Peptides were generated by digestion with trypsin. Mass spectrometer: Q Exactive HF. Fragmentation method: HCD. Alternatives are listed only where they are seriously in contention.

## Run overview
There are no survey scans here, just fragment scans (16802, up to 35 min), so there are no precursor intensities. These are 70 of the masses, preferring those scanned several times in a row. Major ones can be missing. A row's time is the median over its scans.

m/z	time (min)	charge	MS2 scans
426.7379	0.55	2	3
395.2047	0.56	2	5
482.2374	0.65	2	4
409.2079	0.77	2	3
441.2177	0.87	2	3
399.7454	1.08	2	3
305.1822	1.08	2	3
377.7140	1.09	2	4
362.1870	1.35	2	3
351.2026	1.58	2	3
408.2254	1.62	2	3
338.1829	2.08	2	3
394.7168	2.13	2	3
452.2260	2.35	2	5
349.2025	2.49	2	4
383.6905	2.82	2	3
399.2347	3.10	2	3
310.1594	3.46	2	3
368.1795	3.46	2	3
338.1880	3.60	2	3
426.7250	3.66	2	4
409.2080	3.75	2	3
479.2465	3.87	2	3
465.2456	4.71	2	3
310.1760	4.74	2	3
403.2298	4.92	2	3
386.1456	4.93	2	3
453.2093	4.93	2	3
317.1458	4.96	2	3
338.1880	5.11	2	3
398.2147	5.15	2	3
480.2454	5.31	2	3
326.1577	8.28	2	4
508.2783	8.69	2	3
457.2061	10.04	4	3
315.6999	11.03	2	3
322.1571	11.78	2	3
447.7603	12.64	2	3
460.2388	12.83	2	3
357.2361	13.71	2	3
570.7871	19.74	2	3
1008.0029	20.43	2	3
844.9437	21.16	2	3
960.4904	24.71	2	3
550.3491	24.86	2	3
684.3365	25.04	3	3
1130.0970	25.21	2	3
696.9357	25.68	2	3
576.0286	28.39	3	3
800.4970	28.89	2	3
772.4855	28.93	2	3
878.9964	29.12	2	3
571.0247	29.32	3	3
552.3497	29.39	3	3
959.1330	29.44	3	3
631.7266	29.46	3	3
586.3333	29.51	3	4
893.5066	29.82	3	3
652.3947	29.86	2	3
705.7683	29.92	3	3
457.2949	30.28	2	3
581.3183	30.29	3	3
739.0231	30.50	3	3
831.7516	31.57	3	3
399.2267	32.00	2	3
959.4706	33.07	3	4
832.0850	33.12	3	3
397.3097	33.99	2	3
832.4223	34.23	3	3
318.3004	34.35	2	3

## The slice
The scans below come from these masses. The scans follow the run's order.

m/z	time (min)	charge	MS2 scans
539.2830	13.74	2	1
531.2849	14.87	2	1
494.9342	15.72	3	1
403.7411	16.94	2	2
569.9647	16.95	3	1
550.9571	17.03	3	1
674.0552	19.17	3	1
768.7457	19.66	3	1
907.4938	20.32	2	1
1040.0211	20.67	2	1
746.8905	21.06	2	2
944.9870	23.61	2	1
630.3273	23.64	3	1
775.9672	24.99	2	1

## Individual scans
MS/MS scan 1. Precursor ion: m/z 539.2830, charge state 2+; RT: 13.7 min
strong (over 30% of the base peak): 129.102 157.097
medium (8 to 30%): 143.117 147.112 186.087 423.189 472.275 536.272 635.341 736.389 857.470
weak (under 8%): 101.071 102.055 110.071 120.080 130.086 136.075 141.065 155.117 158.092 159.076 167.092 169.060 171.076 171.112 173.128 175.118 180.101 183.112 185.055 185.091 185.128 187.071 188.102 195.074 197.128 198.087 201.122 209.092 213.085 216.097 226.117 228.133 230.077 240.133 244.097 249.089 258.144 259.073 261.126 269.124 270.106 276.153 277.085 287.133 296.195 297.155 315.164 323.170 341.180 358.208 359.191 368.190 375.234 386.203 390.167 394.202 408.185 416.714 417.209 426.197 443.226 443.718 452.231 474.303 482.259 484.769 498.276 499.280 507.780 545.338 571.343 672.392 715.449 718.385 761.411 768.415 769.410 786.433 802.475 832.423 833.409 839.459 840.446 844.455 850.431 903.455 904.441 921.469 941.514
Interpretation: GVANTVLM[+15.9949]EK, 0.99
Fragment matches:
y1: 147.11
y2: 276.15
y3: 423.19
y4: 536.27
y5: 635.34
y6: 736.39
y7: 850.43
y8: 921.47
b2: 157.10
b3: 228.13
b5: 443.23
y1-NH3: 130.09
y2-H2O: 258.14
y3-CH4SO: 359.19
y4-CH4SO: 472.28
y5-CH4SO: 571.34
y6-CH4SO: 672.39
y7-CH4SO: 786.43
y7-H2O: 832.42
y7-NH3: 833.41
y7-H2O++: 416.71
y7-NH3++: 417.21
y8-CH4SO: 857.47
y8-H2O: 903.46
y8-NH3: 904.44
y8-H2O++: 452.23
b5-NH3: 426.20
a2: 129.10
int VA-CO: 143.12
int AN-CO: 158.09
int VA: 171.11
int TV-CO: 173.13
int TV-H2O: 183.11
int AN: 186.09
int NT-CO: 188.10
int NT-H2O: 198.09
int TV: 201.12
int NT: 216.10
int M[+15.9949]E-CO: 249.09
int M[+15.9949]E-H2O: 259.07
int LM[+15.9949]: 261.13
int ANT-H2O: 269.12
int M[+15.9949]E: 277.09
int ANT: 287.13
int NTV-H2O: 297.16
int NTV: 315.16
int VANT: 386.20
int LM[+15.9949]E: 390.17
immonium E: 102.06

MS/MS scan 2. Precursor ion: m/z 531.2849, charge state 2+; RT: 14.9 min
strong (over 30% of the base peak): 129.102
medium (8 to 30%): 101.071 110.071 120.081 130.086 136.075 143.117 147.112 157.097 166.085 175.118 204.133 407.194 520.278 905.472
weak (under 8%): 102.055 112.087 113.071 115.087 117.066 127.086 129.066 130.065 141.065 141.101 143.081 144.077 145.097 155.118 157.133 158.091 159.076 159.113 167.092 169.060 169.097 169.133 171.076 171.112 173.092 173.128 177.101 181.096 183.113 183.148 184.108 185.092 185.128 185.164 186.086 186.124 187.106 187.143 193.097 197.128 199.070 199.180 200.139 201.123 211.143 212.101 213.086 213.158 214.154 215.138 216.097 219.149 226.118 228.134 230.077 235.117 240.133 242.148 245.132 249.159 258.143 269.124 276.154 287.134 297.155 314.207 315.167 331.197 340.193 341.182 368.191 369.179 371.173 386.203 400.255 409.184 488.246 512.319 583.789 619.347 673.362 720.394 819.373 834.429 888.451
Against scan 1, the neutral mass is about 16.00 Da lighter. Shared peaks include that scan's b2, b3, y1 and y2. Moved by the same mass: that scan's y3 to 407.19, y4 to 520.28, y5 to 619.35, y6 to 720.39, y7 to 834.43.
Interpretation: GVANTVLMEK, 0.99
Fragment matches:
y1: 147.11
y2: 276.15
y3: 407.19
y4: 520.28
y5: 619.35
y6: 720.39
y7: 834.43
y8: 905.47
b2: 157.10
b3: 228.13
y1-NH3: 130.09
y2-H2O: 258.14
y8-NH3: 888.45
a2: 129.10
a3: 200.14
int ANT-H2O: 269.12
int ANT: 287.13
int NTV-H2O: 297.16
int TVL: 314.21
int NTV: 315.17
int VANT: 386.20
immonium E: 102.06

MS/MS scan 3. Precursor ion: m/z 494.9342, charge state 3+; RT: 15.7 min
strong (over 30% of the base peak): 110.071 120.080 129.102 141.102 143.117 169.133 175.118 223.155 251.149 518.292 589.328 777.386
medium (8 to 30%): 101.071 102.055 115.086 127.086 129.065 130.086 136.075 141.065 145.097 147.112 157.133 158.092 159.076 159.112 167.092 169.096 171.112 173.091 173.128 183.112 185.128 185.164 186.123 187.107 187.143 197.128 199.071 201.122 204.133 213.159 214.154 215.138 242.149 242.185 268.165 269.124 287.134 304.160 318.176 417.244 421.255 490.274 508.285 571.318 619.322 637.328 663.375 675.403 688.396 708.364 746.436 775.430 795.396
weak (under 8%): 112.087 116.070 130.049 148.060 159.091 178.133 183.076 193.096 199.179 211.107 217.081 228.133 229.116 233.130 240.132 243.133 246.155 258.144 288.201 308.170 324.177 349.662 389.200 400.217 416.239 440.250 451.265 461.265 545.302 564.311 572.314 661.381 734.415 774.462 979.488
Interpretation: HIGLSEASVATLER, 0.99
Fragment matches:
y1: 175.12
y2: 304.16
y3: 417.24
y4: 518.29
y5: 589.33
y6: 688.40
y7: 775.43
b2: 251.15
b3: 308.17
b4: 421.26
b5: 508.29
b6: 637.33
b7: 708.36
b8: 795.40
y1-NH3: 158.09
y2-NH3: 287.13
y3-NH3: 400.22
y5-H2O: 571.32
b5-H2O: 490.27
b6-H2O: 619.32
b8-H2O: 777.39
b8-H2O++: 389.20
a2: 223.16
int GLS-H2O: 240.13
int GLS: 258.14
immonium E: 102.06
immonium H: 110.07
immonium R-NH3: 112.09

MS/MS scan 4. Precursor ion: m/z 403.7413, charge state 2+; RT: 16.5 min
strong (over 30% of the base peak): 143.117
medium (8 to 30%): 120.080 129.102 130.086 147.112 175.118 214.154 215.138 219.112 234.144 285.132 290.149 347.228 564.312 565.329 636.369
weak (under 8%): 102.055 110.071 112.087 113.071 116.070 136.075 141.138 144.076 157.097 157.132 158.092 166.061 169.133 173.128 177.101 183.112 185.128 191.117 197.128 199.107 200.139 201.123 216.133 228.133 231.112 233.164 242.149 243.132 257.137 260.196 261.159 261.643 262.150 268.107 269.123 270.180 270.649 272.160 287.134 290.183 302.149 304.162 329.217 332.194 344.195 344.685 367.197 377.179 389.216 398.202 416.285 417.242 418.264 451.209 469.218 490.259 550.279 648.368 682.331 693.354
Interpretation: [+57.0215]-LAFALSK, 0.90
Fragment matches:
y1: 147.11
y2: 234.14
y3: 347.23
y4: 418.26
y5: 565.33
y6: 636.37
b2: 242.15
b3: 389.22
y1-H2O: 129.10
y1-NH3: 130.09
y2-H2O: 216.13
y3-H2O: 329.22
y4-NH3++: 201.12
a1: 143.12
a2: 214.15
int AL-CO: 157.13
int AL: 185.13
int AF-CO: 191.12
int AF: 219.11
int ALS: 272.16
int AFA: 290.15
int FAL: 332.19
immonium F: 120.08

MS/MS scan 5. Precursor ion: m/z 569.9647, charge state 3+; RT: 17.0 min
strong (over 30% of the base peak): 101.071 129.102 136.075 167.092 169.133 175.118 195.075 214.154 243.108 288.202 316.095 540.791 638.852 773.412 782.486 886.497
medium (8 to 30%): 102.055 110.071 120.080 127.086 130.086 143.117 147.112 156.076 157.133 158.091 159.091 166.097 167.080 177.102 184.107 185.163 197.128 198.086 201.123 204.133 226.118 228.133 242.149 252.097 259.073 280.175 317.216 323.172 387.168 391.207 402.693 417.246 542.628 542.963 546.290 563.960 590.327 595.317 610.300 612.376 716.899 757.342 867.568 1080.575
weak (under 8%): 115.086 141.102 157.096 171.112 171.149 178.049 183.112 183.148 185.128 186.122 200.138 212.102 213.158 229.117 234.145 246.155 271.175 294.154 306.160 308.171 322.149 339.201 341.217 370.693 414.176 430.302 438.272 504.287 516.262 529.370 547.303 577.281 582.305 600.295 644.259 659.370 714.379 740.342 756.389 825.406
Interpretation: QM[+15.9949]GVPVH[+57.0215]INIEEIR, 0.90
Fragment matches:
y1: 175.12
y2: 288.20
y3: 417.25
y4: 546.29
y5: 659.37
y6: 773.41
y7: 886.50
y8: 1080.58
y8++: 540.79
y9++: 590.33
y10++: 638.85
y12++: 716.90
y1-NH3: 158.09
y2-NH3: 271.18
y6-NH3: 756.39
b2-CH4SO: 212.10
b2-NH3: 259.07
b3-NH3: 316.10
b4-H2O: 414.18
b6-H2O: 610.30
b7-H2O++: 402.69
b9-H2O++: 516.26
a1: 101.07
precursor-H2O+++: 563.96
int INI: 341.22
int PVH[+57.0215]: 391.21
immonium E: 102.06
immonium H: 110.07

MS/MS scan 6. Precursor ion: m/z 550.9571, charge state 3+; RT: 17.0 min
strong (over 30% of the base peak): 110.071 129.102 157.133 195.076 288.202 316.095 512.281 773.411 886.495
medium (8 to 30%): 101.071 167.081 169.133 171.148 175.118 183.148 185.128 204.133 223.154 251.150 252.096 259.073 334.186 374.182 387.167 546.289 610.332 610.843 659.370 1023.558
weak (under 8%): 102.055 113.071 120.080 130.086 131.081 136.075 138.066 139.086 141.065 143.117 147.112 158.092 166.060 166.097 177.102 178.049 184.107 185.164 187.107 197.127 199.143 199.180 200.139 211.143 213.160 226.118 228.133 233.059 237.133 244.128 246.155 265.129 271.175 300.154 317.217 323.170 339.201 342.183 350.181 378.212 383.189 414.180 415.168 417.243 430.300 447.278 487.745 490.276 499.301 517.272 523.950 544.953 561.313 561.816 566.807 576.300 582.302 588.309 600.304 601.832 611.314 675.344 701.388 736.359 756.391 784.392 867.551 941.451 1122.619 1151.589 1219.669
Relative to scan 5, the neutral mass is about 57.02 Da lighter. Shared peaks include scan 5's y1, y2, y3, y4, y5, y6 and y7. Moved by the same mass, divided by the ion's charge: that scan's y8 to 1023.56, y8++ to 512.28, y9++ to 561.82, y10++ to 610.33.
Interpretation: QM[+15.9949]GVPVHINIEEIR, 0.99
Fragment matches:
y1: 175.12
y2: 288.20
y3: 417.24
y4: 546.29
y5: 659.37
y6: 773.41
y7: 886.50
y8: 1023.56
y8++: 512.28
y9: 1122.62
y9++: 561.82
y10: 1219.67
y10++: 610.33
b7++: 383.19
y1-NH3: 158.09
y2-NH3: 271.18
y6-NH3: 756.39
y6-H2O++: 378.21
y10-NH3++: 601.83
b2-NH3: 259.07
b3-NH3: 316.10
b4-H2O: 414.18
b4-NH3: 415.17
b7-H2O++: 374.18
b9-H2O++: 487.75
a1: 101.07
precursor-H2O+++: 544.95
int VP-CO: 169.13
int VP: 197.13
int IN-CO: 200.14
int HI-CO: 223.15
int IN: 228.13
int VH: 237.13
int HI: 251.15
int PVH: 334.19
int PVHIN: 561.31
immonium E: 102.06
immonium H: 110.07

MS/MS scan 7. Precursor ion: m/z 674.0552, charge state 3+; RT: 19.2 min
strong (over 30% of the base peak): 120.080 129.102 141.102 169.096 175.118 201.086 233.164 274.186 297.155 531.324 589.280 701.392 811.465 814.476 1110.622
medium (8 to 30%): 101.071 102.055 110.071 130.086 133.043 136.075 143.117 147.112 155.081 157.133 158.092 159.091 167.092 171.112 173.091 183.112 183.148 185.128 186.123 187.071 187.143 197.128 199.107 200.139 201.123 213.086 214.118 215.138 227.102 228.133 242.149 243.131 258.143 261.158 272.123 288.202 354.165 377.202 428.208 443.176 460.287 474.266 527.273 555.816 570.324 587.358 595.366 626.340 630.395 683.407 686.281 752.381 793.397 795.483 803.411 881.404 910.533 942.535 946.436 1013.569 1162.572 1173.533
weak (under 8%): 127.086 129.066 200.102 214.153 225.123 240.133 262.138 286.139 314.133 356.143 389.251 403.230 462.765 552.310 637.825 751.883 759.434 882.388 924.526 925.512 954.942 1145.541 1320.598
Interpretation: [+57.0215]-KVVADIAGVPAQINIAEVR, 0.80
Fragment matches:
y1: 175.12
y2: 274.19
y3: 403.23
y4: 474.27
y6: 701.39
y7: 814.48
y8: 942.54
y9: 1013.57
y10: 1110.62
y10++: 555.82
b1: 186.12
b5: 570.32
b6: 683.41
b8: 811.47
b9: 910.53
y1-NH3: 158.09
y8-H2O: 924.53
y8-NH3: 925.51
y8-H2O++: 462.77
b5-H2O: 552.31
int AGV: 228.13
int IAG: 242.15
int VAD: 286.14
int PAQ: 297.16
immonium Q: 101.07
immonium E: 102.06

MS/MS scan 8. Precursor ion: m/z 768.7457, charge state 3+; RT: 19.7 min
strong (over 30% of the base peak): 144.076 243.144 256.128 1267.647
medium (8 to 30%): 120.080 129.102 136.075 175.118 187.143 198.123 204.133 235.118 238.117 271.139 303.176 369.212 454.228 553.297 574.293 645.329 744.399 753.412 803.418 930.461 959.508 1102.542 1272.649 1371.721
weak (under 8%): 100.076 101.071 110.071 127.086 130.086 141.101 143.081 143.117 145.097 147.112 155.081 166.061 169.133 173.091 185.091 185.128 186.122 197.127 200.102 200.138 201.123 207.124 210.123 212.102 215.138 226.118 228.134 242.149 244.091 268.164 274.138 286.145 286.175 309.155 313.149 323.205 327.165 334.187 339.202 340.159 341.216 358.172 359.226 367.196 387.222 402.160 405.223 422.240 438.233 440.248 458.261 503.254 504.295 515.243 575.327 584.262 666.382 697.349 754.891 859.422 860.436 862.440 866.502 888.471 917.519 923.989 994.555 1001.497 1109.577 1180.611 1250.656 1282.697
Interpretation: ATTLAAGLPHVGLTAADVAAAEQR, 0.99
Fragment matches:
y1: 175.12
y2: 303.18
y4: 503.25
y5: 574.29
y6: 645.33
y7: 744.40
y8: 859.42
y9: 930.46
y10: 1001.50
y11: 1102.54
y13: 1272.65
y14: 1371.72
y15++: 754.89
y16++: 803.42
y18++: 888.47
y19++: 923.99
y20++: 959.51
b2: 173.09
b3: 274.14
b4: 387.22
b5: 458.26
b2-H2O: 155.08
b3-H2O: 256.13
b4-H2O: 369.21
b5-H2O: 440.25
a2: 145.10
a4: 359.23
int AAG: 200.10
int AGL: 242.15
int GLP: 268.16
int TLA: 286.18
int PHV: 334.19
int AGLP: 339.20
int GLPH: 405.22
int PHVGL: 504.30
immonium Q: 101.07
immonium H: 110.07

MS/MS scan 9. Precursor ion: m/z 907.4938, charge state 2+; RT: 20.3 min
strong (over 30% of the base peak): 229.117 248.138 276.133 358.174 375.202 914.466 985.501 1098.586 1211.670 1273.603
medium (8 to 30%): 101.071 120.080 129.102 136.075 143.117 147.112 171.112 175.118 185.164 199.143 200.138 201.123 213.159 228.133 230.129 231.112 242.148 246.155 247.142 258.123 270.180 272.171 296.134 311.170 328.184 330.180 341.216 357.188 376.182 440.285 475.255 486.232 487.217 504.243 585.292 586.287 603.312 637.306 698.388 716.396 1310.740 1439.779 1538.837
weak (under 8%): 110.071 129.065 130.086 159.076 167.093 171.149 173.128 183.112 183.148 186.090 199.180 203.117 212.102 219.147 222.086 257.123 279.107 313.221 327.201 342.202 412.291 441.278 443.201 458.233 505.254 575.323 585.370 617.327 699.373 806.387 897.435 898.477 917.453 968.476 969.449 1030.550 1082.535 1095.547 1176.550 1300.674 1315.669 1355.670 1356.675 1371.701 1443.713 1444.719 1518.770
Interpretation: QFVEVIIAPNVTQEAR, 0.98
Fragment matches:
y1: 175.12
y2: 246.16
y8: 914.47
y9: 985.50
y10: 1098.59
y11: 1211.67
y12: 1310.74
y14: 1538.84
b2: 276.13
b3: 375.20
b4: 504.24
b5: 603.31
b6: 716.40
b13: 1439.78
y8-NH3: 897.44
y9-NH3: 968.48
b2-H2O: 258.12
b3-H2O: 357.19
b3-NH3: 358.17
b4-H2O: 486.23
b4-NH3: 487.22
b5-NH3: 586.29
b6-H2O: 698.39
b6-NH3: 699.37
a1: 101.07
a2: 248.14
precursor-H2O++: 898.48
int VT-CO: 173.13
int VT-H2O: 183.11
int VI-CO: 185.16
int VT: 201.12
int PN: 212.10
int VI: 213.16
int FV-CO: 219.15
int VE: 229.12
int FV: 247.14
int PNV: 311.17
int VEV: 328.18
int EVI: 342.20
int FVEV: 475.26
immonium F: 120.08

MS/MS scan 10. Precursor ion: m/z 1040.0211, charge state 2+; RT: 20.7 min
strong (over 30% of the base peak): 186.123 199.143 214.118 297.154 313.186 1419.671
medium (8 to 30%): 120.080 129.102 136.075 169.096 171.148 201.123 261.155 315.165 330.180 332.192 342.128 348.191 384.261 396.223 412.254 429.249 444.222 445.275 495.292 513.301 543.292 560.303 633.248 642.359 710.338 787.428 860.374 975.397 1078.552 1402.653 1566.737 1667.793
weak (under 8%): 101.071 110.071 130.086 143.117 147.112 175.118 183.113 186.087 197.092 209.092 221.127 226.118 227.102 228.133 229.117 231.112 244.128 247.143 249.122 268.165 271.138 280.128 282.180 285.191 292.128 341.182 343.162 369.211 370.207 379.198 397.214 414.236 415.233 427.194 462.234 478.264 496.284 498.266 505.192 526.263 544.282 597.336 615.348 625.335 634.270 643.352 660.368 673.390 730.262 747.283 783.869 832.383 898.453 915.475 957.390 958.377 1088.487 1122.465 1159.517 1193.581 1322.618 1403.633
Interpretation: not identified

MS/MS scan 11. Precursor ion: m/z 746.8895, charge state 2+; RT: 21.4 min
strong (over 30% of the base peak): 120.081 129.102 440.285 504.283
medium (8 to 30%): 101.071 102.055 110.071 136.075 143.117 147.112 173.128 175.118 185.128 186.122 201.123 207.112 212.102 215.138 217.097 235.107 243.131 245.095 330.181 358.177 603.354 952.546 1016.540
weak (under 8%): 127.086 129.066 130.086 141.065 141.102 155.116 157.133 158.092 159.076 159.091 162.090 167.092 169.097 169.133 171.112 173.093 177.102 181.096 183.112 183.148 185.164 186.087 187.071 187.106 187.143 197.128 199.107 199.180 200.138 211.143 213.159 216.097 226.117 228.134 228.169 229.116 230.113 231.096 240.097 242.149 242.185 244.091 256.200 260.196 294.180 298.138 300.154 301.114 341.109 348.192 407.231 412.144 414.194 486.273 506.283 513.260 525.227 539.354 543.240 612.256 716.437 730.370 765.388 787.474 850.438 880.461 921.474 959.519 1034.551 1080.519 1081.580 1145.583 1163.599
Interpretation: FSLEGGDALVPM[+15.9949]LK, 0.99
Fragment matches:
y1: 147.11
y2: 260.20
y3: 407.23
y4: 504.28
y5: 603.35
y6: 716.44
y7: 787.47
y9: 959.52
y10: 1016.54
y11: 1145.58
b2: 235.11
b3: 348.19
y1-H2O: 129.10
y1-NH3: 130.09
y2-H2O: 242.19
y4-CH4SO: 440.29
y4-H2O: 486.27
y5-CH4SO: 539.35
y10-CH4SO: 952.55
y11-CH4SO: 1081.58
b2-H2O: 217.10
b3-H2O: 330.18
a2: 207.11
int EGG: 244.09
int LEG: 300.15
int GGDA: 301.11
int PM[+15.9949]L: 358.18
immonium E: 102.06
immonium F: 120.08

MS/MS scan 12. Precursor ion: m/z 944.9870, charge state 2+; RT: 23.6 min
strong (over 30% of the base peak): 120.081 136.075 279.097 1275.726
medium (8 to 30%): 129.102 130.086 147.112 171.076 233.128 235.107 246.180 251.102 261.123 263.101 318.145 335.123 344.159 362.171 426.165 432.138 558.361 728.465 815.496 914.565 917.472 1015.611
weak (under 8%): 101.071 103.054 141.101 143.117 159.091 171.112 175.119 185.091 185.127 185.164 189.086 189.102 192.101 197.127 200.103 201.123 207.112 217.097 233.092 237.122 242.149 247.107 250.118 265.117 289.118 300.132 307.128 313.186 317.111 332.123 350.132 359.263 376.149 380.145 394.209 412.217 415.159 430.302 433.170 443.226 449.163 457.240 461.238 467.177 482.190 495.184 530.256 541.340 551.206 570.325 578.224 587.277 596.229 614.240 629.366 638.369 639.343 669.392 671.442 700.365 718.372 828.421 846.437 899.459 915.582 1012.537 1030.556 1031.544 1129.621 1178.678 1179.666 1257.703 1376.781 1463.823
Interpretation: YDFSTPYTVSGIQALVK, 0.99
Fragment matches:
y1: 147.11
y2: 246.18
y3: 359.26
y4: 430.30
y5: 558.36
y6: 671.44
y7: 728.47
y8: 815.50
y9: 914.57
y10: 1015.61
y11: 1178.68
y12: 1275.73
y12++: 638.37
y13: 1376.78
y14: 1463.82
b2: 279.10
b3: 426.17
b5: 614.24
y1-H2O: 129.10
y1-NH3: 130.09
y5-NH3: 541.34
y12-H2O: 1257.70
y12-H2O++: 629.37
b4-H2O: 495.18
b5-H2O: 596.23
a2: 251.10
int GI-CO: 143.12
int ST-H2O: 171.08
int GI: 171.11
int AL: 185.13
int ST: 189.09
int QA: 200.10
int TV: 201.12
int FS-CO: 207.11
int FS-H2O: 217.10
int PY-CO: 233.13
int FS: 235.11
int YT-CO: 237.12
int IQ: 242.15
int YT-H2O: 247.11
int PY: 261.12
int DF: 263.10
int YT: 265.12
int IQA: 313.19
int DFS-H2O: 332.12
int TPY-H2O: 344.16
int DFS: 350.13
int TPY: 362.17
int PYTV: 461.24
immonium Q: 101.07
immonium F: 120.08
immonium Y: 136.08

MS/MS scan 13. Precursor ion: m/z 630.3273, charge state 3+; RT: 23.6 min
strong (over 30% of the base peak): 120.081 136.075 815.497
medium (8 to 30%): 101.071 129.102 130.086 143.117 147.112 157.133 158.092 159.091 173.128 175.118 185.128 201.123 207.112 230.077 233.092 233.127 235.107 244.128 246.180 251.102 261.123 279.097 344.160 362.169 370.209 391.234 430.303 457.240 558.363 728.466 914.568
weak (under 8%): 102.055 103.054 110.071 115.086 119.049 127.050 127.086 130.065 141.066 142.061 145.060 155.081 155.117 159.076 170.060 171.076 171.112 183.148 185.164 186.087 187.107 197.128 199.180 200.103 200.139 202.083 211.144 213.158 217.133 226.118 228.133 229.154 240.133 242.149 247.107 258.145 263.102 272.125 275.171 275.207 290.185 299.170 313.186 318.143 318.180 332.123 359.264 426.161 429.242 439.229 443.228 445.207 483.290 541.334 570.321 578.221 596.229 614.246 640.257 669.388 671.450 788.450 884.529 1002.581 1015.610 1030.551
Same neutral mass as scan 12, at another charge and at about the same time. The peaks in common include that scan's y3, y4, y5, y6, y7, y8, y9 and y10.
Interpretation: YDFSTPYTVSGIQALVK, 0.99
Fragment matches:
y1: 147.11
y2: 246.18
y3: 359.26
y4: 430.30
y5: 558.36
y6: 671.45
y7: 728.47
y8: 815.50
y9: 914.57
y10: 1015.61
b2: 279.10
b3: 426.16
b5: 614.25
y1-H2O: 129.10
y1-NH3: 130.09
y2-NH3: 229.15
y5-NH3: 541.33
b5-H2O: 596.23
a2: 251.10
int SG-H2O: 127.05
int GI-CO: 143.12
int SG: 145.06
int AL-CO: 157.13
int GI: 171.11
int TV-CO: 173.13
int AL: 185.13
int LV-CO: 185.16
int VS: 187.11
int QA: 200.10
int TV: 201.12
int FS-CO: 207.11
int LV: 213.16
int VSG-H2O: 226.12
int PY-CO: 233.13
int FS: 235.11
int SGI-H2O: 240.13
int IQ: 242.15
int VSG: 244.13
int SGI: 258.15
int PY: 261.12
int DF: 263.10
int GIQ: 299.17
int IQA: 313.19
int TPY-H2O: 344.16
int TPY: 362.17
int GIQA: 370.21
immonium Q: 101.07
immonium F: 120.08
immonium Y: 136.08

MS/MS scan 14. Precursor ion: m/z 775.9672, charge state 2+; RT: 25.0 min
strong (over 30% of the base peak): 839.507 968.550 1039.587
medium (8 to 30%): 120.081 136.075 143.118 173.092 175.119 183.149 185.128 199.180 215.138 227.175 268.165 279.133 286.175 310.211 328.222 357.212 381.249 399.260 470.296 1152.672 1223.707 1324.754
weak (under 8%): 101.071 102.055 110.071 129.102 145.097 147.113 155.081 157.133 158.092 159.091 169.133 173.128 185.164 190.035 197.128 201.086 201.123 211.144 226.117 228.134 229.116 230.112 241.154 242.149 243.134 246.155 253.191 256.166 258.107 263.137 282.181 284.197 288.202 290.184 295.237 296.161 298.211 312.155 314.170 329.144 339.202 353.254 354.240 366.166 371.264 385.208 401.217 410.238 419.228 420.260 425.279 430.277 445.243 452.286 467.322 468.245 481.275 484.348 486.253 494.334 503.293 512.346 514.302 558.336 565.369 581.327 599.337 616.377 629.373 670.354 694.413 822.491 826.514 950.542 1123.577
Interpretation: LLTALAQ[+0.9840]PLAQALAR, 0.99
Fragment matches:
y1: 175.12
y2: 246.16
y4: 430.28
y5: 558.34
y6: 629.37
y8: 839.51
y8++: 420.26
y9: 968.55
y10: 1039.59
y11: 1152.67
y12: 1223.71
y13: 1324.75
b2: 227.18
b3: 328.22
b4: 399.26
b5: 512.35
y1-NH3: 158.09
b3-H2O: 310.21
b4-H2O: 381.25
b5-H2O: 494.33
b6-H2O: 565.37
b7-H2O: 694.41
a2: 199.18
a4: 371.26
a5: 484.35
int TA-CO: 145.10
int TA-H2O: 155.08
int AL-CO: 157.13
int TA: 173.09
int PL-CO: 183.15
int AL: 185.13
int LT-H2O: 197.13
int AQ[+0.9840]: 201.09
int PL: 211.14
int LT: 215.14
int ALA: 256.17
int LTA-H2O: 268.17
int PLA: 282.18
int LTA: 286.18
int LAQ[+0.9840]: 314.17
int TALA: 357.21
int ALAQ[+0.9840]: 385.21
int PLAQ: 410.24
int PLAQA: 481.28
immonium Q: 101.07

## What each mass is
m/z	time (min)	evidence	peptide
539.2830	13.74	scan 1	GVANTVLM[+15.9949]EK
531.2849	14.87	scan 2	GVANTVLMEK
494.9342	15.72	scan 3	HIGLSEASVATLER
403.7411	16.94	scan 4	[+57.0215]-LAFALSK
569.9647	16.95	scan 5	QM[+15.9949]GVPVH[+57.0215]INIEEIR
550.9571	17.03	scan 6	QM[+15.9949]GVPVHINIEEIR
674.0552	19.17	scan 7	[+57.0215]-KVVADIAGVPAQINIAEVR (uncertain)
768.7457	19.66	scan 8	ATTLAAGLPHVGLTAADVAAAEQR
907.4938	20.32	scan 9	QFVEVIIAPNVTQEAR
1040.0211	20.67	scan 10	not assigned
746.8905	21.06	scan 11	FSLEGGDALVPM[+15.9949]LK
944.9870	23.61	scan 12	YDFSTPYTVSGIQALVK
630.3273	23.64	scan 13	YDFSTPYTVSGIQALVK
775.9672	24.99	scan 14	LLTALAQ[+0.9840]PLAQALAR